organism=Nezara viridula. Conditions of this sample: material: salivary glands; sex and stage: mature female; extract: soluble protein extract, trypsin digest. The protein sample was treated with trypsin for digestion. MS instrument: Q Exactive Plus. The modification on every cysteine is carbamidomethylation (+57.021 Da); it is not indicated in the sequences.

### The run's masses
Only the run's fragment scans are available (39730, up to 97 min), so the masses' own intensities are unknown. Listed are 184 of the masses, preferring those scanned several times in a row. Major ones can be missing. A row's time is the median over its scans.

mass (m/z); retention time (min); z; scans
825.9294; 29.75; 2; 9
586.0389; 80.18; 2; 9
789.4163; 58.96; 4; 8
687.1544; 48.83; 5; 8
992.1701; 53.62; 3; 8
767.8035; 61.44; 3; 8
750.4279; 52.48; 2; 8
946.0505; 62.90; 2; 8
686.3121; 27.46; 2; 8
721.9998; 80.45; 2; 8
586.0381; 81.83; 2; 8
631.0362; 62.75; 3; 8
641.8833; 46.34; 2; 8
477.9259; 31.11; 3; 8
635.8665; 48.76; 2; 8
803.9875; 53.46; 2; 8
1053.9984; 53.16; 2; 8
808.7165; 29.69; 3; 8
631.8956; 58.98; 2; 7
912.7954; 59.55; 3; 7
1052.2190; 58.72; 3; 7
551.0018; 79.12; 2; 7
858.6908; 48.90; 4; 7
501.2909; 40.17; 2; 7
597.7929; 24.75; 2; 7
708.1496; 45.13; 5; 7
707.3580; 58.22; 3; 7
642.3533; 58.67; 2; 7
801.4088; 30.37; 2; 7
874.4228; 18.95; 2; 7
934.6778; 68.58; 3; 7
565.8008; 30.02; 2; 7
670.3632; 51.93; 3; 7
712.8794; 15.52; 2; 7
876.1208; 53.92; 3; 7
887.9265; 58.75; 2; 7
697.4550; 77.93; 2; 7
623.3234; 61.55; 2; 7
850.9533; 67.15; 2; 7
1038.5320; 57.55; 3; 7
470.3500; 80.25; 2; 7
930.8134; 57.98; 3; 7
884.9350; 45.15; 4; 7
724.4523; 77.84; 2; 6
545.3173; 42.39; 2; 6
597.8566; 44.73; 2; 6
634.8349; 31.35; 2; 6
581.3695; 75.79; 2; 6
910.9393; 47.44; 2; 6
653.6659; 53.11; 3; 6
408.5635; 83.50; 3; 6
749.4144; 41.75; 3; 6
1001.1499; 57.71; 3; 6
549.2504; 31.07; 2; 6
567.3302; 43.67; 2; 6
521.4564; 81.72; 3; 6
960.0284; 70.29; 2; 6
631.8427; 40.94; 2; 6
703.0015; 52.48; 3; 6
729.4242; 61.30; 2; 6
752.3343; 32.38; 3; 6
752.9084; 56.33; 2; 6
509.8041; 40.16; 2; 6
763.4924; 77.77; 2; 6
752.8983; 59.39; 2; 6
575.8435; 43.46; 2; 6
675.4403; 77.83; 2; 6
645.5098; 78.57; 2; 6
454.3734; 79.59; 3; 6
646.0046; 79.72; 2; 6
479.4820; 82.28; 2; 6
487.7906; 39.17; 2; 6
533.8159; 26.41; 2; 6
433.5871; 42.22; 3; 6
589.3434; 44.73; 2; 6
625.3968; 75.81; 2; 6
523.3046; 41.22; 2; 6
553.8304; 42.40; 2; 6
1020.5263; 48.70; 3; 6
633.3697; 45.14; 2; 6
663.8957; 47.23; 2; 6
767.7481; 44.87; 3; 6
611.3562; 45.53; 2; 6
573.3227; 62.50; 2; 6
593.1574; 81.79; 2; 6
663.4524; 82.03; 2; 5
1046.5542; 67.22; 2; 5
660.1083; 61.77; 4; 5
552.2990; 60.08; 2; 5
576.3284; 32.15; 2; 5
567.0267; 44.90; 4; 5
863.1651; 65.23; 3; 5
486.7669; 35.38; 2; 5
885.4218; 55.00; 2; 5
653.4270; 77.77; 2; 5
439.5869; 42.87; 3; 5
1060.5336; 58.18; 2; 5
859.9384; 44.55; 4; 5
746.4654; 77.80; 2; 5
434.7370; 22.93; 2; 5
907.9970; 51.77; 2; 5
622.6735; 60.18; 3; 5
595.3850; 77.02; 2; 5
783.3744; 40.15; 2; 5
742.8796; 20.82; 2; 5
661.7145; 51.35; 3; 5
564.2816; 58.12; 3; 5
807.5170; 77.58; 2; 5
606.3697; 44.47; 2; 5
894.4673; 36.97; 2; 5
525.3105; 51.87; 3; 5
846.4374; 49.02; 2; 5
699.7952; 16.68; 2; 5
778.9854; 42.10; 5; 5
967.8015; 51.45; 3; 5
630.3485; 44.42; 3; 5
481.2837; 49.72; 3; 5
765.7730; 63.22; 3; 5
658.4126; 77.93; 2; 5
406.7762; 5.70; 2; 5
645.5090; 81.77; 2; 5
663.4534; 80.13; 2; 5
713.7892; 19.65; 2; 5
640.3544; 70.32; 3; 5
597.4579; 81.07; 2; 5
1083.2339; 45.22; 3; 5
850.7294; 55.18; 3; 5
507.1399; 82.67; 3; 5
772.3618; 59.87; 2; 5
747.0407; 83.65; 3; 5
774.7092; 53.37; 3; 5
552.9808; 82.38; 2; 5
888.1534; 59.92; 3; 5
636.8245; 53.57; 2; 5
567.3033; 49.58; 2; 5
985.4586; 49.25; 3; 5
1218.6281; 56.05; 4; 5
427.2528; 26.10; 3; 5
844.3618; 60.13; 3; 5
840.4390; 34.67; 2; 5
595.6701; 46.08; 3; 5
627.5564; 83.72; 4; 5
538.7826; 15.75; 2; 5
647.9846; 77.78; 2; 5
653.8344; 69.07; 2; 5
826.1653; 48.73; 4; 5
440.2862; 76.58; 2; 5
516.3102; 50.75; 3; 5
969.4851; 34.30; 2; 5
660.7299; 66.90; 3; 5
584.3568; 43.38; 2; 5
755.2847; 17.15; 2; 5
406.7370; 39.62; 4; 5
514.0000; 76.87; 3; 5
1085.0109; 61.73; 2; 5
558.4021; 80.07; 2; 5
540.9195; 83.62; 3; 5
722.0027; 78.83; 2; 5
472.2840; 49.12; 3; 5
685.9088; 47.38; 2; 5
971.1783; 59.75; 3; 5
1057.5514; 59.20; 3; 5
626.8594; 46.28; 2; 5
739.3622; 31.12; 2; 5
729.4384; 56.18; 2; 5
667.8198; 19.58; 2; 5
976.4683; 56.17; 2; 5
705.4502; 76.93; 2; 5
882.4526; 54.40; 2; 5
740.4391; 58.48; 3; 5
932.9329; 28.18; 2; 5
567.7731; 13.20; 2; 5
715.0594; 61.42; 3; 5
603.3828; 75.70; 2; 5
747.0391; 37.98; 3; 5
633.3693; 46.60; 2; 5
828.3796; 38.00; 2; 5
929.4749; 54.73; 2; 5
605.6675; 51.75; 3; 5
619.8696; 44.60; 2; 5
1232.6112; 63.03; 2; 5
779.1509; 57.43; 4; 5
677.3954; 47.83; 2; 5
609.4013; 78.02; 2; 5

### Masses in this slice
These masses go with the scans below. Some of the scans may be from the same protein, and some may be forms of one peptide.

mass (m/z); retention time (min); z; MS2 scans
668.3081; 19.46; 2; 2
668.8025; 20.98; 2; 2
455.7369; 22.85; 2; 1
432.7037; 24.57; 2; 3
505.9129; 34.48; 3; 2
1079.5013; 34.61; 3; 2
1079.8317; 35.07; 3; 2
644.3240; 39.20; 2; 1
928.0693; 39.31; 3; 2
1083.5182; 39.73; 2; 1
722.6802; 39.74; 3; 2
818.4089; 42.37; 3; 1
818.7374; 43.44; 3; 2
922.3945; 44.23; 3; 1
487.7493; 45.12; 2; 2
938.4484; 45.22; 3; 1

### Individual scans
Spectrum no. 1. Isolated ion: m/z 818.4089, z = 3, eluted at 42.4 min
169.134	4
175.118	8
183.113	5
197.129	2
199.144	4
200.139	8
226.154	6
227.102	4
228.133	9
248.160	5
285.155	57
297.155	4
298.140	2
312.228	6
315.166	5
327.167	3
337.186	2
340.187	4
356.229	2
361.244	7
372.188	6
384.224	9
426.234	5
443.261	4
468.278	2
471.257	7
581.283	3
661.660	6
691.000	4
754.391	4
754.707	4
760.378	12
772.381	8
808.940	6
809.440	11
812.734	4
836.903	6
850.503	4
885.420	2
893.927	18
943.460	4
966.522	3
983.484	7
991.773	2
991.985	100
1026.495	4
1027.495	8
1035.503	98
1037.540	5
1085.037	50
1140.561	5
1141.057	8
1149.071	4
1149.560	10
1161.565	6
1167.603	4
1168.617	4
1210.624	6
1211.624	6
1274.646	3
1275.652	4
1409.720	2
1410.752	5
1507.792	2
Peptide: GVQVSPVNECAVINGRPWWER
Confidence: 90%
From: Alpha-amylase (NEZAVI_LOCUS2997, A0A9P0EBX9)
Marked peaks: 169.134: internal PV-CO | 175.118: y1 | 197.129: internal PV | 200.139: internal VQ-CO | 228.133: internal VQ | 285.155: b3 | 297.155: internal QVS-H2O | 315.166: internal QVS | 356.229: a4 | 384.224: b4 | 443.261: a5 | 471.257: b5 | 772.381: y12++ | 812.734: precursor-NH3+++ | 836.903: y13++ | 885.420: y14-NH3++ | 893.927: y14++ | 943.460: y15++ | 983.484: y16-NH3++ | 991.985: y16++ | 1026.495: y17-H2O++ | 1035.503: y17++ | 1085.037: y18++ | 1140.561: y19-NH3++ | 1141.057: y19-NH3++ M+1 | 1149.071: y19++

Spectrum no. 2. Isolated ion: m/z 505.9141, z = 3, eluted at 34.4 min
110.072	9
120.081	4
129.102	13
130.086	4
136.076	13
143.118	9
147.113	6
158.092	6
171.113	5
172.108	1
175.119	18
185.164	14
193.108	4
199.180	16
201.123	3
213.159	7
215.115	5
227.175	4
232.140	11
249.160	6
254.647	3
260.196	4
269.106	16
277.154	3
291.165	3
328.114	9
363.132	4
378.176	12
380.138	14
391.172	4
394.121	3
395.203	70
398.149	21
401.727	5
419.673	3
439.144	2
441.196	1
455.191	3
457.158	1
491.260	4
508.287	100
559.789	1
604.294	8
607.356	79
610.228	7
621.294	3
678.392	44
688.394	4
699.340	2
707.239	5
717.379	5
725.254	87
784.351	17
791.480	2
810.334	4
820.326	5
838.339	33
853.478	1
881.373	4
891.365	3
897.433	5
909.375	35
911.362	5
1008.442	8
Peptide: HMEPDDLAVIYGR
Confidence: 99%
From: Alpha-amylase (NEZAVI_LOCUS2997, A0A9P0EBX9)
Marked peaks: 110.072: imm. H | 136.076: imm. Y | 143.118: internal AV-CO | 158.092: y1-NH3 | 171.113: internal AV | 175.119: y1 | 185.164: internal VI-CO | 213.159: internal VI | 215.115: y2-NH3 | 232.140: y2 | 249.160: internal IY-CO | 254.647: y4++ | 269.106: b2 | 277.154: internal IY | 328.114: internal PDD | 363.132: b6++ | 378.176: y3-NH3 | 380.138: b3-H2O | 395.203: y3 | 398.149: b3 | 419.673: b7++ | 441.196: internal PDDL | 455.191: b8++ | 457.158: internal EPDD | 491.260: y4-NH3 | 508.287: y4 | 559.789: y10++ | 607.356: y5 | 610.228: b5 | 678.392: y6 | 707.239: b6-H2O | 725.254: b6 | 791.480: y7 | 820.326: b7-H2O | 838.339: b7 | 891.365: b8-H2O | 909.375: b8 | 1008.442: b9

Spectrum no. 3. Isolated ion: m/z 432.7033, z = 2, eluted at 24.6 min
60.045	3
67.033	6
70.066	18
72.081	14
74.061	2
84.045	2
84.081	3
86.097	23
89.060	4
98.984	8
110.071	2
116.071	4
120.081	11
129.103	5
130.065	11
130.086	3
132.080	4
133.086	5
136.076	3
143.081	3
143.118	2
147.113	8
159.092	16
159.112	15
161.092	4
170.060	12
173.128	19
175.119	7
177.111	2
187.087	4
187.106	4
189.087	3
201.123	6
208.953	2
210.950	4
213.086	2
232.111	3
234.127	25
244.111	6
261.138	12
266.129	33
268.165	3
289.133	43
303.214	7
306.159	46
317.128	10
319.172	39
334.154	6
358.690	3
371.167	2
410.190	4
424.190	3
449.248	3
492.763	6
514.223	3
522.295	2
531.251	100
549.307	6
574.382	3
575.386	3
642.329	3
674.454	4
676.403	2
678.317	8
Peptide: WFPDGSR
Confidence: 90%
From: Alpha-amylase (NEZAVI_LOCUS2997, A0A9P0EBX9)
Marked peaks: 60.045: imm. S | 70.066: imm. P | 120.081: imm. F | 159.092: imm. W | 175.119: y1 | 213.086: internal PD | 266.129: y5++ | 306.159: a2 | 319.172: y3 | 334.154: b2 | 424.190: precursor-NH3++ | 514.223: y5-NH3 | 531.251: y5 | 678.317: y6

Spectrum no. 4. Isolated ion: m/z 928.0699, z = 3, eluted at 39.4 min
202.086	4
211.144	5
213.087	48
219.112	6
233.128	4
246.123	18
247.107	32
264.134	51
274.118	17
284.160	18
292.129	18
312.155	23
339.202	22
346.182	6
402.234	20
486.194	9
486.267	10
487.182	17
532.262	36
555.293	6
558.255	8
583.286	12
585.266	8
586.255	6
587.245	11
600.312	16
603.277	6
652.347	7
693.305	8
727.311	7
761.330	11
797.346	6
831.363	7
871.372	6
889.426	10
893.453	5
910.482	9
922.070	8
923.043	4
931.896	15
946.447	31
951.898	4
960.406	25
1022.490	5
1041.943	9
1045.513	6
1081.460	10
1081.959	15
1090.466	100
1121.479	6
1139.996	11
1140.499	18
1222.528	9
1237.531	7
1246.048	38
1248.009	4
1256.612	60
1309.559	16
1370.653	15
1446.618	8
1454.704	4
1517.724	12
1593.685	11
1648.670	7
Peptide: QYPDVPYGPGDFHSTCSINDWGNR
Confidence: 99%
From: Alpha-amylase (NEZAVI_LOCUS2997, A0A9P0EBX9)
Marked peaks: 213.087: internal PD | 264.134: a2 | 274.118: b2-H2O | 292.129: b2 | 312.155: internal PDV | 346.182: y3 | 486.194: b4-H2O | 487.182: b4-NH3 | 532.262: y4 | 585.266: b5-H2O | 586.255: b5-NH3 | 587.245: internal PYGPGD | 603.277: b5 | 761.330: y6 | 797.346: y13++ | 831.363: b15++ | 922.070: precursor-H2O+++ | 931.896: y16++ | 951.898: y17-NH3++ | 960.406: y17++ | 1041.943: y18++ | 1081.460: y19-H2O++ | 1081.959: y19-NH3++ | 1090.466: y19++ | 1121.479: y9 | 1139.996: y20++ | 1140.499: y20++ M+1 | 1222.528: y10 | 1237.531: y22-NH3++ | 1246.048: y22++ | 1309.559: y11 | 1446.618: y12 | 1593.685: y13

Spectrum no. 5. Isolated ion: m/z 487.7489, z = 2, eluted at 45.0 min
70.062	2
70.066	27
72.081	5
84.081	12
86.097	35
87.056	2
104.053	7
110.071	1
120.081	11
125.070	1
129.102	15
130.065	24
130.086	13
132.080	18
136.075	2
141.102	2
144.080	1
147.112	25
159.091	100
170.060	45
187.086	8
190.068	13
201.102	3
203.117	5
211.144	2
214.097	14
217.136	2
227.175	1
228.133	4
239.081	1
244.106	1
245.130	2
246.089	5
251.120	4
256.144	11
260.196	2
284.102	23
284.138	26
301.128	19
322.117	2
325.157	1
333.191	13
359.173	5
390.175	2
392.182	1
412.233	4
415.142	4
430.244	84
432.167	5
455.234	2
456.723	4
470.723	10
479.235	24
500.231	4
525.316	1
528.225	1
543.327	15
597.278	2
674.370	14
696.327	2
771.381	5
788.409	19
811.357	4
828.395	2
Peptide: WNMLPWK
Confidence: 99%
From: Alpha-amylase (NEZAVI_LOCUS2997, A0A9P0EBX9)
Marked peaks: 70.066: imm. P | 84.081: imm. K-NH3 | 86.097: imm. L/I | 87.056: imm. N | 104.053: imm. M | 129.102: y1-H2O | 130.086: y1-NH3 | 147.112: y1 | 159.091: imm. W | 211.144: internal LP | 217.136: internal ML-CO | 245.130: internal ML | 246.089: internal NM | 256.144: internal PW-CO | 284.102: b2-NH3 | 284.138: internal PW | 301.128: b2 | 333.191: y2 | 359.173: internal NML | 412.233: y3-H2O | 415.142: b3-NH3 | 430.244: y3 | 432.167: b3 | 479.235: precursor-NH3++ | 525.316: y4-H2O | 528.225: b4-NH3 | 543.327: y4 | 674.370: y5 | 771.381: y6-NH3 | 788.409: y6 | 811.357: b6-NH3

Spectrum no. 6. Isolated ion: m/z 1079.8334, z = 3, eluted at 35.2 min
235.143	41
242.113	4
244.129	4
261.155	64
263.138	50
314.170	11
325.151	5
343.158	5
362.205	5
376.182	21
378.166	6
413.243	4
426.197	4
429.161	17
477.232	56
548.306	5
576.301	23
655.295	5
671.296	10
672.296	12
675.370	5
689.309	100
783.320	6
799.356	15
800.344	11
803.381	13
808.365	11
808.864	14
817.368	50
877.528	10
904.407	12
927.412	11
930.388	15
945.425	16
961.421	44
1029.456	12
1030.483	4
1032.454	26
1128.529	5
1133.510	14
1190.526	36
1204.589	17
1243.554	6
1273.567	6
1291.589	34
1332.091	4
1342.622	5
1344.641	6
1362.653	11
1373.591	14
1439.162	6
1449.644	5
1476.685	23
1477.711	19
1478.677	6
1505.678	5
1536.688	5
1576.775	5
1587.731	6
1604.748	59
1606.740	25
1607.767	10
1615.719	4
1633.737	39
Peptide: VYVDVVFNHMSANQPSGTTGTAGSQPDTN[Deamidated]NK
Confidence: 95%
From: Alpha-amylase (NEZAVI_LOCUS2997, A0A9P0EBX9)
Marked peaks: 235.143: a2 | 242.113: internal PSG | 244.129: y2-NH3 | 261.155: y2 | 263.138: b2 | 314.170: internal VDV | 343.158: internal PSGT | 362.205: b3 | 376.182: y3 | 378.166: internal YVD | 429.161: internal PDTN[Deamidated] | 477.232: b4 | 548.306: a5 | 576.301: b5 | 671.296: y6-H2O | 675.370: b6 | 689.309: y6 | 799.356: y7-H2O | 800.344: y7-NH3 | 808.365: y17-H2O++ | 808.864: y17-NH3++ | 817.368: y7 | 904.407: y8 | 961.421: y9 | 1032.454: y10 | 1133.510: y11 | 1190.526: y12 | 1204.589: b10 | 1273.567: y13-H2O | 1344.641: b12-H2O | 1362.653: b12 | 1449.644: y15 | 1476.685: b13 | 1536.688: y16 | 1587.731: b14-NH3 | 1604.748: b14 | 1615.719: y17-H2O | 1633.737: y17

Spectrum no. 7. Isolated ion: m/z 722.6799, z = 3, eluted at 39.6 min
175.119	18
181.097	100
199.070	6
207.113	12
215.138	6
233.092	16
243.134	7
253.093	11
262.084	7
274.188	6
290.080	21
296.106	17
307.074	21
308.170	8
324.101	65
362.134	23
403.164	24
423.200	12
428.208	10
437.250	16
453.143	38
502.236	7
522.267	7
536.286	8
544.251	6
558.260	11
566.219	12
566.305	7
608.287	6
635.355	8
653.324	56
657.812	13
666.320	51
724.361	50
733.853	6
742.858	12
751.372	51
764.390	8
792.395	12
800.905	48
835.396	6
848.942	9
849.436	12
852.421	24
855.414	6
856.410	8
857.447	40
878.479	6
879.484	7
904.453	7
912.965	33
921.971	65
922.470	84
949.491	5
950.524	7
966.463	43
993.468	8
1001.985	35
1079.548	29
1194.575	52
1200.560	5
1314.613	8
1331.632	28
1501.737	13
Peptide: YCELVGLHDLNQASEYVR
Confidence: 99%
From: Alpha-amylase (NEZAVI_LOCUS2997, A0A9P0EBX9)
Marked peaks: 175.119: y1 | 215.138: internal EL-CO | 243.134: internal EL | 253.093: internal HD | 262.084: internal CE-CO | 274.188: y2 | 290.080: internal CE | 296.106: a2 | 308.170: internal GLH | 324.101: b2 | 403.164: internal CEL | 423.200: internal GLHD | 437.250: y3 | 453.143: b3 | 544.251: b9++ | 653.324: y5 | 657.812: b11++ | 666.320: y11++ | 724.361: y6 | 742.858: y13-NH3++ | 751.372: y13++ | 792.395: y14-NH3++ | 800.905: y14++ | 835.396: b7 | 848.942: y15-NH3++ | 852.421: y7 | 857.447: y15++ | 912.965: y16-H2O++ | 921.971: y16++ | 922.470: y16++ M+1 | 966.463: y8 | 993.468: y17-NH3++ | 1001.985: y17++ | 1079.548: y9 | 1194.575: y10 | 1200.560: b10 | 1314.613: b11 | 1331.632: y11 | 1501.737: y13

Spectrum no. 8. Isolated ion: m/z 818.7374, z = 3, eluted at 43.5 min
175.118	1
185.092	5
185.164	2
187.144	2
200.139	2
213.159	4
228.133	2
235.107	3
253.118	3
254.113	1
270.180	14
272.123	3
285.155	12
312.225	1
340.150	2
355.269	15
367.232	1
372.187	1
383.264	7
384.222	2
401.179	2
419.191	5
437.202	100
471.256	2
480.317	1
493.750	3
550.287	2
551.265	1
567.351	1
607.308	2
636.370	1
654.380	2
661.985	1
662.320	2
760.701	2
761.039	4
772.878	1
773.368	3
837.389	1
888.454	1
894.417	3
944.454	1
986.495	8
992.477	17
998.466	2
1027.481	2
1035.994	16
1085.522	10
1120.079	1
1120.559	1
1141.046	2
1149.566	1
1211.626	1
Relative to scan 1, this peptide measures about 0.99 Da heavier. Shared peaks include scan 1's b3, b4, b5 and y1. Moved by the same mass, divided by the ion's charge: that scan's y12++ to 772.878, y13++ to 837.389, y14++ to 894.417, y16++ to 992.477, y17++ to 1035.994.
Peptide: GVQVSPVNECAVIN[Deamidated]GRPWWER
Confidence: 98%
From: Alpha-amylase (NEZAVI_LOCUS2997, A0A9P0EBX9)
Marked peaks: 175.118: y1 | 285.155: b3 | 384.222: b4 | 471.256: b5 | 493.750: y7++ | 551.265: y8++ | 772.878: y12++ | 773.368: y5 | 837.389: y13++ | 894.417: y14++ | 986.495: y7 | 992.477: y16++ | 1027.481: y17-NH3++ | 1035.994: y17++ | 1085.522: y18++ | 1141.046: y19-NH3++ | 1149.566: y19++

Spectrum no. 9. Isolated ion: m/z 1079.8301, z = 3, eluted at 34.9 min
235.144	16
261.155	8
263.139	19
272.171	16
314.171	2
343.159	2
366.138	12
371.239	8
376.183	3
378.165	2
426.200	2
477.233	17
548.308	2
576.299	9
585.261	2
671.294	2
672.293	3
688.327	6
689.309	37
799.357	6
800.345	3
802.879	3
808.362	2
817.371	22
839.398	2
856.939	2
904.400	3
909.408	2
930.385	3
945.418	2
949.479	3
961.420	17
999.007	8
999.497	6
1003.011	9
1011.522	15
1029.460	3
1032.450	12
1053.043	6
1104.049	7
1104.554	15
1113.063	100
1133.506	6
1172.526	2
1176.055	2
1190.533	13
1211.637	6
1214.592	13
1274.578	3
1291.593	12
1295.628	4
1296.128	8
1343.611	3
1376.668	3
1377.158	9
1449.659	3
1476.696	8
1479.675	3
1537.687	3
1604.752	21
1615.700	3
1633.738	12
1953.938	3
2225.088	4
The same precursor as scan 6 and at about the same time. Shared peaks include that scan's y7, y8, y9, y10, y11, y12, y15 and y17.
Peptide: VYVDVVFNHMSANQPSGTTGTAGSQPDTN[Deamidated]NK
Confidence: 95%
From: Alpha-amylase (NEZAVI_LOCUS2997, A0A9P0EBX9)
Marked peaks: 235.144: a2 | 261.155: y2 | 263.139: b2 | 314.171: internal VDV | 343.159: internal PSGT | 376.183: y3 | 378.165: internal YVD | 477.233: b4 | 548.308: a5 | 576.299: b5 | 671.294: y6-H2O | 672.293: y6-NH3 | 689.309: y6 | 799.357: y7-H2O | 800.345: y7-NH3 | 802.879: b14++ | 808.362: y17-H2O++ | 817.371: y7 | 904.400: y8 | 961.420: y9 | 1032.450: y10 | 1133.506: y11 | 1172.526: y12-H2O | 1190.533: y12 | 1274.578: b11-NH3 | 1291.593: b11 | 1449.659: y15 | 1476.696: b13 | 1479.675: y29-NH3++ | 1537.687: b30-NH3++ | 1604.752: b14 | 1615.700: y17-H2O | 1633.738: y17

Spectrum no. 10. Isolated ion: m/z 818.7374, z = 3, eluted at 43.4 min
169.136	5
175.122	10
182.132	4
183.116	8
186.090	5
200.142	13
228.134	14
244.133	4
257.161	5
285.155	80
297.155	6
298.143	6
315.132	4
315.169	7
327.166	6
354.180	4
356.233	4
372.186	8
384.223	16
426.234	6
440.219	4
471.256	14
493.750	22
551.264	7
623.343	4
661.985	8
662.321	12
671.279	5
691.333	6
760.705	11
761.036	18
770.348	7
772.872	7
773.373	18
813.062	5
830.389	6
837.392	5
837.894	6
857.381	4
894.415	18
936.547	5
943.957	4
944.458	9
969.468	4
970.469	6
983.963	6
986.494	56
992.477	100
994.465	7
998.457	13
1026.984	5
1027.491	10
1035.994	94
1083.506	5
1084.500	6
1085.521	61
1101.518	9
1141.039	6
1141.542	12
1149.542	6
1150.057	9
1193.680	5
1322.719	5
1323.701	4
The same precursor as scan 8 and at about the same time. Recurring here: scan 8's y8++, y12++, y13++, y14++, y16++, y17++, y18++ and y19++.
Peptide: GVQVSPVNECAVIN[Deamidated]GRPWWER
Confidence: 99%
From: Alpha-amylase (NEZAVI_LOCUS2997, A0A9P0EBX9)
Marked peaks: 175.122: y1 | 228.134: internal VQ | 257.161: a3 | 285.155: b3 | 384.223: b4 | 471.256: b5 | 493.750: y7++ | 551.264: y8++ | 671.279: internal PVNECA | 772.872: y12++ | 773.373: y5 | 813.062: precursor-NH3+++ | 837.392: y13++ | 837.894: y13++ M+1 | 894.415: y14++ | 943.957: y15++ | 944.458: y15++ M+1 | 969.468: y7-NH3 | 983.963: y16-NH3++ | 986.494: y7 | 992.477: y16++ | 1026.984: y17-H2O++ | 1027.491: y17-NH3++ | 1035.994: y17++ | 1083.506: y8-H2O | 1084.500: y8-NH3 | 1085.521: y18++ | 1101.518: y8 | 1141.039: y19-NH3++ | 1141.542: b11 | 1149.542: y19++

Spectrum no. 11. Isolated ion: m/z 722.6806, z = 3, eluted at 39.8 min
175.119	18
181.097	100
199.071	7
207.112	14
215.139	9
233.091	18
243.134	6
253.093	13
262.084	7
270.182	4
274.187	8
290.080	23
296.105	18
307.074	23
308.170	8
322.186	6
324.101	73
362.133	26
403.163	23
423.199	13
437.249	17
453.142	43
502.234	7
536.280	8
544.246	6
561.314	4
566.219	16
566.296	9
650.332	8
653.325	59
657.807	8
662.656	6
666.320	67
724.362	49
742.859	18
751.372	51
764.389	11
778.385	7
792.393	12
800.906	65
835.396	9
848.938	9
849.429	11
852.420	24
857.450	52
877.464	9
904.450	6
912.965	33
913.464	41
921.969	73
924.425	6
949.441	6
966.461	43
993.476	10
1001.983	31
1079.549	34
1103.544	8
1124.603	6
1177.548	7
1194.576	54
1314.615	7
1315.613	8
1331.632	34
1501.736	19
Same precursor as scan 7 and at about the same time. The peaks in common include that scan's y11, y11++, y13, y13++, y14++, y15++, y16++ and y17++.
Peptide: YCELVGLHDLNQASEYVR
Confidence: 99%
From: Alpha-amylase (NEZAVI_LOCUS2997, A0A9P0EBX9)
Marked peaks: 175.119: y1 | 215.139: internal EL-CO | 243.134: internal EL | 253.093: internal HD | 262.084: internal CE-CO | 270.182: internal LVG | 274.187: y2 | 290.080: internal CE | 296.105: a2 | 308.170: internal GLH | 324.101: b2 | 403.163: internal CEL | 423.199: internal GLHD | 437.249: y3 | 453.142: b3 | 502.234: internal CELV | 544.246: b9++ | 566.296: y4 | 653.325: y5 | 657.807: b11++ | 666.320: y11++ | 724.362: y6 | 742.859: y13-NH3++ | 751.372: y13++ | 792.393: y14-NH3++ | 800.906: y14++ | 835.396: b7 | 848.938: y15-NH3++ | 852.420: y7 | 857.450: y15++ | 912.965: y16-H2O++ | 913.464: y16-NH3++ | 921.969: y16++ | 949.441: y8-NH3 | 966.461: y8 | 993.476: y17-NH3++ | 1001.983: y17++ | 1079.549: y9 | 1177.548: y10-NH3 | 1194.576: y10 | 1314.615: b11 | 1315.613: b11 M+1 | 1331.632: y11 | 1501.736: y13

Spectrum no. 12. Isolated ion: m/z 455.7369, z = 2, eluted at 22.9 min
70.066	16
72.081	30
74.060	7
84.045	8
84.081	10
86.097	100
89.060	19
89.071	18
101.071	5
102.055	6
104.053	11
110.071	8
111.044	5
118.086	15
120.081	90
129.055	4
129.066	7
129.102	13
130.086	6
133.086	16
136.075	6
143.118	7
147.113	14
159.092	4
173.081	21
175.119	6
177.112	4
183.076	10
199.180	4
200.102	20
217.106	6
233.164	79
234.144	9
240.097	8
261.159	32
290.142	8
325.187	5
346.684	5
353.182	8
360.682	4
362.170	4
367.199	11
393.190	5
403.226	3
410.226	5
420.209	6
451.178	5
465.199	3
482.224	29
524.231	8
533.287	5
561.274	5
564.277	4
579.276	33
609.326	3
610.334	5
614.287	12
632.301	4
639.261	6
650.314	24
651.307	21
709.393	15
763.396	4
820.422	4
Peptide: FLAPN[Deamidated]GYK
Confidence: 99%
From: Alpha-amylase (NEZAVI_LOCUS2997, A0A9P0EBX9)
Marked peaks: 70.066: imm. P | 84.081: imm. K-NH3 | 86.097: imm. L/I | 120.081: imm. F | 129.102: y1-H2O | 130.086: y1-NH3 | 136.075: imm. Y | 147.113: y1 | 233.164: a2 | 261.159: b2 | 290.142: y5++ | 367.199: y3 | 465.199: y4-NH3 | 482.224: y4 | 579.276: y5 | 650.314: y6 | 763.396: y7

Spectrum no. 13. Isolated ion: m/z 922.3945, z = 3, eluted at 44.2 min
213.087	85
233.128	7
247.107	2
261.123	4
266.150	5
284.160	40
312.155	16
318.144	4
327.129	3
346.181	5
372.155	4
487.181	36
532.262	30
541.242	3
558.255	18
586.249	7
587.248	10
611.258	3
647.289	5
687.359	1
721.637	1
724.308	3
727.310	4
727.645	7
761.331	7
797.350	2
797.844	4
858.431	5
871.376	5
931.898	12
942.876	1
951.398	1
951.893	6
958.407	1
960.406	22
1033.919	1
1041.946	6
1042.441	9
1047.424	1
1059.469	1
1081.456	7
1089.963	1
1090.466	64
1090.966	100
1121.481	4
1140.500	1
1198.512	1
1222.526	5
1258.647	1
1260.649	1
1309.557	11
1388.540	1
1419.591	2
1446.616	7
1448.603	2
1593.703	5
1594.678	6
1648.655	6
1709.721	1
Compared with scan 4, the neutral mass is about 17.03 Da lighter. The peaks in common include scan 4's y10, y11, y12, y13++, y16++, y17++, y18++ and y19++. Moved by the same mass: scan 4's b5 to 586.249.
Peptide: [Gln->pyro-Glu]-QYPDVPYGPGDFHSTCSINDWGNR
Confidence: 99%
From: Alpha-amylase (NEZAVI_LOCUS2997, A0A9P0EBX9)
Marked peaks: 213.087: internal PD | 233.128: internal YP-CO | 247.107: a2 | 261.123: internal YP | 312.155: internal PDV | 318.144: internal PYG | 327.129: internal GPGD | 346.181: y3 | 372.155: b3 | 487.181: b4 | 532.262: y4 | 558.255: a5 | 586.249: b5 | 587.248: internal PYGPGD | 647.289: y5 | 761.331: y6 | 797.350: y13++ | 931.898: y16++ | 951.398: y17-H2O++ | 951.893: y17-NH3++ | 960.406: y17++ | 1041.946: y18++ | 1042.441: y18++ M+1 | 1081.456: y19-H2O++ | 1090.466: y19++ | 1090.966: y19++ M+1 | 1121.481: y9 | 1222.526: y10 | 1309.557: y11 | 1446.616: y12

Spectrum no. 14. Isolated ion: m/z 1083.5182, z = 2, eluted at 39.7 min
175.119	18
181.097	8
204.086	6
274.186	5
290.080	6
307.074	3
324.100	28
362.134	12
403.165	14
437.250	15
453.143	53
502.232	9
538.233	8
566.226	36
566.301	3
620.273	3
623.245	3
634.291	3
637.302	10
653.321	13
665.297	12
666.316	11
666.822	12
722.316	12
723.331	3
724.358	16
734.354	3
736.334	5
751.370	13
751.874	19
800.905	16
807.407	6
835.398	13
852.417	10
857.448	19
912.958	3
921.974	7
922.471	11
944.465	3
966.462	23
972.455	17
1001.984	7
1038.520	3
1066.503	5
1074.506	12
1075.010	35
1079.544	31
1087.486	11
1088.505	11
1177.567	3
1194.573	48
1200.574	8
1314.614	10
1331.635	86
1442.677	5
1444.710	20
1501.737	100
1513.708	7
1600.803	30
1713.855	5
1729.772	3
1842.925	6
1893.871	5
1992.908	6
Same neutral mass as scan 11, at another charge and at about the same time. Recurring here: scan 11's y11, y11++, y13, y13++, y14++, y15++, y16++ and y17++.
Peptide: YCELVGLHDLNQASEYVR
Confidence: 99%
From: Alpha-amylase (NEZAVI_LOCUS2997, A0A9P0EBX9)
Marked peaks: 175.119: y1 | 274.186: y2 | 290.080: internal CE | 324.100: b2 | 403.165: internal CEL | 437.250: y3 | 453.143: b3 | 502.232: internal CELV | 538.233: a4 | 566.226: b4 | 637.302: a5 | 653.321: y5 | 665.297: b5 | 666.316: y11++ | 666.822: y11++ M+1 | 722.316: b6 | 724.358: y6 | 751.370: y13++ | 751.874: y13++ M+1 | 800.905: y14++ | 807.407: a7 | 835.398: b7 | 852.417: y7 | 857.448: y15++ | 912.958: y16-H2O++ | 921.974: y16++ | 922.471: y16++ M+1 | 944.465: a8 | 966.462: y8 | 972.455: b8 | 1001.984: y17++ | 1074.506: precursor-H2O++ | 1075.010: precursor-NH3++ | 1079.544: y9 | 1087.486: b9 | 1194.573: y10 | 1200.574: b10 | 1314.614: b11 | 1331.635: y11 | 1442.677: b12 | 1444.710: y12 | 1501.737: y13 | 1513.708: b13 | 1600.803: y14 | 1729.772: b15 | 1842.925: y16

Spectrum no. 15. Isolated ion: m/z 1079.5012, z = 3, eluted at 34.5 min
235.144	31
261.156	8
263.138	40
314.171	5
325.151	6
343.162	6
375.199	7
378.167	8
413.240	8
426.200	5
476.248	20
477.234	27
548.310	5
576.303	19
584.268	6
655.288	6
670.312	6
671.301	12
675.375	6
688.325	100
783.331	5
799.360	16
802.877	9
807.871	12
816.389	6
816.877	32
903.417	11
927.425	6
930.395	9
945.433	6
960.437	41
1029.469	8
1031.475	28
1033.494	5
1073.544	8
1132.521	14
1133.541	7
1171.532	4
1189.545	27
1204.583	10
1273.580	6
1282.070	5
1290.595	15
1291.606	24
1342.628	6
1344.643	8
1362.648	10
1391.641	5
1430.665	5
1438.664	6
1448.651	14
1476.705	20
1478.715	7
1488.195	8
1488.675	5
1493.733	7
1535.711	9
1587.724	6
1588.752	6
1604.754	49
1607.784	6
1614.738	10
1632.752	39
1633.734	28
Relative to scan 9, this peptide measures about 0.99 Da lighter. The peaks in common include that scan's b2, b4, b5, b11, b13, b14, b14++ and y2. Shifted by that mass: scan 9's y3 to 375.199, y6 to 688.325, y7 to 816.389, y8 to 903.417, y9 to 960.437.
Peptide: VYVDVVFNHMSANQPSGTTGTAGSQPDTNNK
Confidence: 99%
From: Alpha-amylase (NEZAVI_LOCUS2997, A0A9P0EBX9)
Marked peaks: 235.144: a2 | 261.156: y2 | 263.138: b2 | 314.171: internal VDV | 343.162: internal PSGT | 375.199: y3 | 378.167: internal YVD | 413.240: internal VDVV | 476.248: y4 | 477.234: b4 | 548.310: a5 | 576.303: b5 | 670.312: y6-H2O | 671.301: y6-NH3 | 675.375: b6 | 688.325: y6 | 799.360: y7-NH3 | 802.877: b14++ | 807.871: y17-H2O++ | 816.389: y7 | 816.877: y17++ | 903.417: y8 | 960.437: y9 | 1031.475: y10 | 1073.544: b9 | 1132.521: y11 | 1171.532: y12-H2O | 1189.545: y12 | 1204.583: b10 | 1290.595: y13 | 1291.606: b11 | 1344.643: b12-H2O | 1362.648: b12 | 1391.641: y14 | 1430.665: y15-H2O | 1448.651: y15 | 1476.705: b13 | 1488.675: b29++ | 1535.711: y16 | 1587.724: b14-NH3 | 1604.754: b14 | 1614.738: y17-H2O | 1632.752: y17

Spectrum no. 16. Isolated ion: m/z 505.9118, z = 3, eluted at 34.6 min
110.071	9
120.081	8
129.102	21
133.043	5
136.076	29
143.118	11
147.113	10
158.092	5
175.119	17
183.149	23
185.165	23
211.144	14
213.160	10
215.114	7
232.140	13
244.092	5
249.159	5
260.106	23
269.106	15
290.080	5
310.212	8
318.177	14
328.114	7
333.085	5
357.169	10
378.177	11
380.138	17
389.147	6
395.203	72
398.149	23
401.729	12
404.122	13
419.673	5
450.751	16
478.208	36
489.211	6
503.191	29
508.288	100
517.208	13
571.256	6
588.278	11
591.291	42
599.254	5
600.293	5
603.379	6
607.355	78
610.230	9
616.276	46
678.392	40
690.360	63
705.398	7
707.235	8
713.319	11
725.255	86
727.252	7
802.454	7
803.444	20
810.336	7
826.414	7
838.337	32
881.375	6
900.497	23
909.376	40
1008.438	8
The same precursor as scan 2 and at about the same time. Recurring here: scan 2's b8, b9, y1, y2, y3, y4, y5 and y6.
Peptide: HMEPDDLAVIYGR
Confidence: 99%
From: Alpha-amylase (NEZAVI_LOCUS2997, A0A9P0EBX9)
Marked peaks: 110.071: imm. H | 136.076: imm. Y | 158.092: y1-NH3 | 175.119: y1 | 185.165: internal VI-CO | 213.160: internal VI | 215.114: y2-NH3 | 232.140: y2 | 269.106: b2 | 328.114: internal PDD | 378.177: y3-NH3 | 380.138: b3-H2O | 395.203: y3 | 398.149: b3 | 419.673: b7++ | 508.288: y4 | 607.355: y5 | 610.230: b5 | 678.392: y6 | 725.255: b6 | 838.337: b7 | 881.375: a8 | 909.376: b8 | 1008.438: b9

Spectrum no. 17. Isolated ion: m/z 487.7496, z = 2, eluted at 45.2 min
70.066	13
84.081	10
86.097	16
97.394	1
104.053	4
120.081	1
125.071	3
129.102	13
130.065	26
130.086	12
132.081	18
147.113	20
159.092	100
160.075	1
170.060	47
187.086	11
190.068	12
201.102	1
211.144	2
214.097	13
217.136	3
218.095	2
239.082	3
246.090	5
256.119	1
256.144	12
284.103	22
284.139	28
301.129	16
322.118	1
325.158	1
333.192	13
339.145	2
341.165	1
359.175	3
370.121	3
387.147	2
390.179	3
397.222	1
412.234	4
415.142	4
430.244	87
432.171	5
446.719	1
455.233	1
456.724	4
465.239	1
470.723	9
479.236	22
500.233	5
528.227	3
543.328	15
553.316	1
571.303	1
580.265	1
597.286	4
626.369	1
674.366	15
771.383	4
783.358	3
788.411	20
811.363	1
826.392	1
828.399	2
Same precursor as scan 5 and at about the same time. Recurring here: scan 5's b2, b3, y1, y2, y3, y4, y5 and y6.
Peptide: WNMLPWK
Confidence: 99%
From: Alpha-amylase (NEZAVI_LOCUS2997, A0A9P0EBX9)
Marked peaks: 70.066: imm. P | 84.081: imm. K-NH3 | 86.097: imm. L/I | 104.053: imm. M | 129.102: y1-H2O | 130.086: y1-NH3 | 147.113: y1 | 159.092: imm. W | 211.144: internal LP | 218.095: internal NM-CO | 246.090: internal NM | 256.144: internal PW-CO | 284.103: b2-NH3 | 284.139: internal PW | 301.129: b2 | 333.192: y2 | 359.175: internal NML | 397.222: internal LPW | 412.234: y3-H2O | 415.142: b3-NH3 | 430.244: y3 | 432.171: b3 | 479.236: precursor-NH3++ | 528.227: b4-NH3 | 543.328: y4 | 674.366: y5 | 771.383: y6-NH3 | 788.411: y6 | 811.363: b6-NH3

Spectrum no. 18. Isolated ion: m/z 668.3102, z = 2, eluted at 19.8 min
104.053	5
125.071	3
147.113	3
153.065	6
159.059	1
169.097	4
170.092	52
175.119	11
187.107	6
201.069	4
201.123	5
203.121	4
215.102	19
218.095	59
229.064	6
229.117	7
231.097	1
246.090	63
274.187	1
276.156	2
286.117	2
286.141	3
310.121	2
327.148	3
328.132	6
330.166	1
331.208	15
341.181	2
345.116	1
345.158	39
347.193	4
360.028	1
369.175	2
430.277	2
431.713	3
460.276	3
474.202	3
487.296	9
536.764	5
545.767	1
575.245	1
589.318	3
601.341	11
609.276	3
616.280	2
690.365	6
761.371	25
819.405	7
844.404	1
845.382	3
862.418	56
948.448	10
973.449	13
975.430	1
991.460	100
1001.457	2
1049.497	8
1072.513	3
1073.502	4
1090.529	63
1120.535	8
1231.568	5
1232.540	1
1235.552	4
Peptide: NMVETCNGVGVR
Confidence: 99%
From: Alpha-amylase (NEZAVI_LOCUS2997, A0A9P0EBX9)
Marked peaks: 104.053: imm. M | 175.119: y1 | 201.123: internal VE-CO | 218.095: a2 | 229.064: b2-NH3 | 229.117: internal VE | 231.097: internal ET | 246.090: b2 | 274.187: y2 | 327.148: b3-H2O | 328.132: b3-NH3 | 330.166: internal VET | 331.208: y3 | 345.158: b3 | 430.277: y4 | 431.713: y8++ | 474.202: b4 | 487.296: y5 | 536.764: y10-H2O++ | 545.767: y10++ | 575.245: b5 | 601.341: y6 | 761.371: y7 | 844.404: y8-H2O | 862.418: y8 | 973.449: y9-H2O | 991.460: y9 | 1072.513: y10-H2O | 1073.502: y10-NH3 | 1090.529: y10
Apparently also in the isolation window: VDATEETELAEK [z=2] - 147.113: y1 | 215.102: b2 | 276.156: y2 | 286.141: b3 | 347.193: y3 | 460.276: y4 | 589.318: y5 | 690.365: y6 | 819.405: y7 | 948.448: y8 | 1049.497: y9 | 1120.535: y10

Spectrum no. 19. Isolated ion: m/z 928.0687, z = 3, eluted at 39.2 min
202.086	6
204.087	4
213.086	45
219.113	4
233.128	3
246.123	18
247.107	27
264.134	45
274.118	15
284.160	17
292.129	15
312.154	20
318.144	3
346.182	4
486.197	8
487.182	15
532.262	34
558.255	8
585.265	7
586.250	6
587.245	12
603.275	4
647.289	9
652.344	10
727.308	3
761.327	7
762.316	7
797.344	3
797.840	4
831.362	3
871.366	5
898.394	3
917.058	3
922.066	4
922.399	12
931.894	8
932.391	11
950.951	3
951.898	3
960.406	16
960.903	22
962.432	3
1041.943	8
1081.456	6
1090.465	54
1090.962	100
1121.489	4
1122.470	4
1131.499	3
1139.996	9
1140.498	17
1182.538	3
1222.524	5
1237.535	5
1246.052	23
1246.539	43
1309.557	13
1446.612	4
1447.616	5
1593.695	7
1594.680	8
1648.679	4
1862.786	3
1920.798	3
Same precursor as scan 4 and at about the same time. Recurring here: that scan's y12, y13, y13++, y16++, y17++, y18++, y19++ and y20++.
Peptide: QYPDVPYGPGDFHSTCSINDWGNR
Confidence: 99%
From: Alpha-amylase (NEZAVI_LOCUS2997, A0A9P0EBX9)
Marked peaks: 213.086: internal PD | 264.134: a2 | 274.118: b2-H2O | 292.129: b2 | 312.154: internal PDV | 318.144: internal PYG | 346.182: y3 | 486.197: b4-H2O | 487.182: b4-NH3 | 532.262: y4 | 585.265: b5-H2O | 586.250: b5-NH3 | 587.245: internal PYGPGD | 603.275: b5 | 647.289: y5 | 761.327: y6 | 797.344: y13++ | 797.840: y13++ M+1 | 831.362: b15++ | 922.066: precursor-H2O+++ | 922.399: precursor-NH3+++ | 931.894: y16++ | 932.391: y16++ M+1 | 951.898: y17-NH3++ | 960.406: y17++ | 960.903: y17++ M+1 | 1041.943: y18++ | 1081.456: y19-H2O++ | 1090.465: y19++ | 1090.962: y19++ M+1 | 1139.996: y20++ | 1140.498: y20++ M+1 | 1222.524: y10 | 1237.535: y22-NH3++ | 1309.557: y11 | 1446.612: y12 | 1447.616: y12 M+1 | 1593.695: y13 | 1862.786: y16

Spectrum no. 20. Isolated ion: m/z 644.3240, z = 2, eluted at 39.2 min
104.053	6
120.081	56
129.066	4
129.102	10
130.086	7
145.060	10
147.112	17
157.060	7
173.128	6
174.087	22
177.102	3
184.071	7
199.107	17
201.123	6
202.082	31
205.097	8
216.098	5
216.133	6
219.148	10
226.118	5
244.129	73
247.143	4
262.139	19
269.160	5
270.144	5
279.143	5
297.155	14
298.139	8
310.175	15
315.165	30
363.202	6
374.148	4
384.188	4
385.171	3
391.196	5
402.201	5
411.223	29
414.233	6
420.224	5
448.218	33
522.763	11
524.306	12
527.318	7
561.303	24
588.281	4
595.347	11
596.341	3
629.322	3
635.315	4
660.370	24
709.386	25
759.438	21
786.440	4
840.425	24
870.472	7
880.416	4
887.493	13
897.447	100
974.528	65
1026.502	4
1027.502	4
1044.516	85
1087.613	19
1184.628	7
Peptide: SGVFGMNALTYK
Confidence: 99%
From: Alpha-amylase (NEZAVI_LOCUS2997, A0A9P0EBX9)
Marked peaks: 104.053: imm. M | 120.081: imm. F | 129.102: y1-H2O | 130.086: y1-NH3 | 145.060: b2 | 147.112: y1 | 177.102: internal FG-CO | 205.097: internal FG | 216.133: a3 | 219.148: internal VF-CO | 226.118: b3-H2O | 244.129: b3 | 247.143: internal VF | 310.175: y2 | 363.202: a4 | 374.148: internal GMNA | 391.196: b4 | 411.223: y3 | 420.224: a5 | 448.218: b5 | 522.763: y9++ | 524.306: y4 | 595.347: y5 | 635.315: precursor-H2O++ | 709.386: y6 | 840.425: y7 | 880.416: y8-NH3 | 897.447: y8 | 1026.502: y9-H2O | 1027.502: y9-H2O M+1 | 1044.516: y9
Apparently also in the isolation window: NSLSQVVLWDK [z=2] - 202.082: b2 | 262.139: y2 | 315.165: b3 | 561.303: y4 | 629.322: b6 | 660.370: y5 | 759.438: y6 | 887.493: y7 | 974.528: y8 | 1087.613: y9

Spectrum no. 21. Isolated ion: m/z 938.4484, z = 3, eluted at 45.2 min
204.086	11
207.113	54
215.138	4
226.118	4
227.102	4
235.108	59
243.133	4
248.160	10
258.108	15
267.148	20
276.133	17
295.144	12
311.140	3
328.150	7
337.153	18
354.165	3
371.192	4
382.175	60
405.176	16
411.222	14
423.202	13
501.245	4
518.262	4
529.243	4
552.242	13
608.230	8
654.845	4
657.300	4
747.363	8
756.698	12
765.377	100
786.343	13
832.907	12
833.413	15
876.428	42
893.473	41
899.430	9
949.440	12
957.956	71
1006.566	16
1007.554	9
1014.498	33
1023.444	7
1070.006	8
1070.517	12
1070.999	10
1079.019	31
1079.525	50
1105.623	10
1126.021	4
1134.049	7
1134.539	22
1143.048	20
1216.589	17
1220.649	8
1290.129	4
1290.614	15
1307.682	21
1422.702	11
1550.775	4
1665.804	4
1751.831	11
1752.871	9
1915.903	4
Peptide: AYFFQEIYSNQDSDVIKPQEYTK
Confidence: 99%
From: Alpha-amylase (NEZAVI_LOCUS2997, A0A9P0EBX9)
Marked peaks: 207.113: a2 | 215.138: internal EI-CO | 226.118: internal PQ | 235.108: b2 | 243.133: internal EI | 248.160: y2 | 258.108: internal QE | 267.148: internal FF-CO | 276.133: internal FQ | 295.144: internal FF | 311.140: internal YF | 371.192: internal QEI | 382.175: b3 | 405.176: internal FQE | 411.222: y3 | 423.202: internal FFQ | 501.245: a4 | 518.262: internal FQEI | 529.243: b4 | 552.242: internal FFQE | 657.300: b5 | 747.363: y6-H2O | 765.377: y6 | 786.343: b6 | 832.907: y14++ | 833.413: y14++ M+1 | 876.428: y15++ | 893.473: y7 | 899.430: b7 | 949.440: y16-NH3++ | 957.956: y16++ | 1006.566: y8 | 1014.498: y17++ | 1070.006: y18-H2O++ | 1070.517: y18-NH3++ | 1079.019: y18++ | 1079.525: y18++ M+1 | 1105.623: y9 | 1134.049: y19-H2O++ | 1134.539: y19-NH3++ | 1143.048: y19++ | 1216.589: y20++ | 1220.649: y10 | 1290.129: y21++ | 1307.682: y11 | 1422.702: y12 | 1550.775: y13 | 1751.831: y15

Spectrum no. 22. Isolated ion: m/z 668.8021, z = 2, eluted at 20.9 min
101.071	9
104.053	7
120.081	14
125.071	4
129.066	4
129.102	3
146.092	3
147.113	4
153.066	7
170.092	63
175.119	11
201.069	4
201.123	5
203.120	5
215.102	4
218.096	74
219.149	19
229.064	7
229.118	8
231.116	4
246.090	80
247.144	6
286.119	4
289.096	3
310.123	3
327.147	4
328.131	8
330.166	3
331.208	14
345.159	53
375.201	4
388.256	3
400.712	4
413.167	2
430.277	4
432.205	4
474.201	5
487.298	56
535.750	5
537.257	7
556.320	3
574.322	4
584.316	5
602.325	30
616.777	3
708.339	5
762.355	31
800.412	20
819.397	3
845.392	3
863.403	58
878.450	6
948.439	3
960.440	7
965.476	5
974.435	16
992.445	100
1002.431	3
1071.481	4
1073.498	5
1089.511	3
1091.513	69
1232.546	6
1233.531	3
Relative to scan 18, this peptide measures about 0.98 Da heavier. Shared peaks include scan 18's b2, b3, b4, y1, y3, y4 and y5. Shifted by that mass, divided by the ion's charge: that scan's y6 to 602.325, y7 to 762.355, y8 to 863.403, y8++ to 432.205, y9 to 992.445.
Peptide: NMVETCN[Deamidated]GVGVR
Confidence: 99%
From: Alpha-amylase (NEZAVI_LOCUS2997, A0A9P0EBX9)
Marked peaks: 104.053: imm. M | 175.119: y1 | 201.123: internal VE-CO | 203.120: internal MV-CO | 218.096: a2 | 229.064: b2-NH3 | 229.118: internal VE | 231.116: internal MV | 246.090: b2 | 327.147: b3-H2O | 328.131: b3-NH3 | 330.166: internal VET | 331.208: y3 | 345.159: b3 | 430.277: y4 | 432.205: y8++ | 474.201: b4 | 487.298: y5 | 537.257: y10-H2O++ | 602.325: y6 | 762.355: y7 | 845.392: y8-H2O | 863.403: y8 | 974.435: y9-H2O | 992.445: y9 | 1073.498: y10-H2O | 1091.513: y10

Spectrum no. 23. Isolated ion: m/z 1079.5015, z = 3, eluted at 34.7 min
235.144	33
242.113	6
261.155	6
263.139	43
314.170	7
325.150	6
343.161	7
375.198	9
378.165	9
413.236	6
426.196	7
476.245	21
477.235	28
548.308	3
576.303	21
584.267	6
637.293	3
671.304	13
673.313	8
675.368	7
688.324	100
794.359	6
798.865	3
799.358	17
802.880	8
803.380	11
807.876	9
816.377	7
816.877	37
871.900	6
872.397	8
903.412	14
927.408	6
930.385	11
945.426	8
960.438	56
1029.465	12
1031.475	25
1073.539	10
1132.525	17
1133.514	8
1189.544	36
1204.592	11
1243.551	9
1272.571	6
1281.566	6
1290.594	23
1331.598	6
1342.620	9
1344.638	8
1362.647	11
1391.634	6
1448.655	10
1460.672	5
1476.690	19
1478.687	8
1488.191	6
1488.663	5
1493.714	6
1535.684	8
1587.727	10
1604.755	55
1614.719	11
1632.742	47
Same precursor as scan 15 and at about the same time. The peaks in common include scan 15's y11, y12, y13, y14, y15, y16, y17 and y17++.
Peptide: VYVDVVFNHMSANQPSGTTGTAGSQPDTNNK
Confidence: 99%
From: Alpha-amylase (NEZAVI_LOCUS2997, A0A9P0EBX9)
Marked peaks: 235.144: a2 | 242.113: internal PSG | 261.155: y2 | 263.139: b2 | 314.170: internal VDV | 343.161: internal PSGT | 375.198: y3 | 378.165: internal YVD | 413.236: internal VDVV | 476.245: y4 | 477.235: b4 | 548.308: a5 | 576.303: b5 | 671.304: y6-NH3 | 673.313: b12-NH3++ | 675.368: b6 | 688.324: y6 | 794.359: b14-NH3++ | 799.358: y7-NH3 | 802.880: b14++ | 803.380: b14++ M+1 | 807.876: y17-H2O++ | 816.377: y7 | 816.877: y17++ | 871.900: y18-H2O++ | 872.397: y18-NH3++ | 903.412: y8 | 960.438: y9 | 1031.475: y10 | 1073.539: b9 | 1132.525: y11 | 1189.544: y12 | 1204.592: b10 | 1272.571: y13-H2O | 1281.566: y25++ | 1290.594: y13 | 1344.638: b12-H2O | 1362.647: b12 | 1391.634: y14 | 1448.655: y15 | 1476.690: b13 | 1478.687: y29-H2O++ | 1488.663: b29++ | 1535.684: y16 | 1587.727: b14-NH3 | 1604.755: b14 | 1614.719: y17-H2O | 1632.742: y17

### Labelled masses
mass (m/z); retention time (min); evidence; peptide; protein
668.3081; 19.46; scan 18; NMVETCNGVGVR; Alpha-amylase (A0A9P0EBX9)
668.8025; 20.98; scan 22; NMVETCN[Deamidated]GVGVR; Alpha-amylase (A0A9P0EBX9)
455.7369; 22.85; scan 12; FLAPN[Deamidated]GYK; Alpha-amylase (A0A9P0EBX9)
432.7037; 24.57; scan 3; WFPDGSR; Alpha-amylase (A0A9P0EBX9)
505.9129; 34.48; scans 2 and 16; HMEPDDLAVIYGR; Alpha-amylase (A0A9P0EBX9)
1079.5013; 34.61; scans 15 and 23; VYVDVVFNHMSANQPSGTTGTAGSQPDTNNK; Alpha-amylase (A0A9P0EBX9)
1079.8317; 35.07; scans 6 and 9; VYVDVVFNHMSANQPSGTTGTAGSQPDTN[Deamidated]NK; Alpha-amylase (A0A9P0EBX9)
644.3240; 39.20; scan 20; SGVFGMNALTYK; Alpha-amylase (A0A9P0EBX9)
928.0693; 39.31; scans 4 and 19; QYPDVPYGPGDFHSTCSINDWGNR; Alpha-amylase (A0A9P0EBX9)
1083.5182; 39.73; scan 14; YCELVGLHDLNQASEYVR; Alpha-amylase (A0A9P0EBX9)
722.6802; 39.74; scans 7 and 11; YCELVGLHDLNQASEYVR; Alpha-amylase (A0A9P0EBX9)
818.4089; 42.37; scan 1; GVQVSPVNECAVINGRPWWER; Alpha-amylase (A0A9P0EBX9)
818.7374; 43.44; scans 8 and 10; GVQVSPVNECAVIN[Deamidated]GRPWWER; Alpha-amylase (A0A9P0EBX9)
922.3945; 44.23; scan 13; [Gln->pyro-Glu]-QYPDVPYGPGDFHSTCSINDWGNR; Alpha-amylase (A0A9P0EBX9)
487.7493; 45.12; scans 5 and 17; WNMLPWK; Alpha-amylase (A0A9P0EBX9)
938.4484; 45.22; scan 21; AYFFQEIYSNQDSDVIKPQEYTK; Alpha-amylase (A0A9P0EBX9)

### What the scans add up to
- Scans 1, 2, 3, 4, 5, 6, 7, 8, 9, 10, 11, 12, 13, 14, 15, 16, 17, 18, 19, 20, 21, 22 and 23: 11 peptides of Alpha-amylase (NEZAVI_LOCUS2997, A0A9P0EBX9). These scans cover residues 37-65, 85-151, 156-173, 198-210, 218-247, 280-286 and 300-311 of its 477 residues.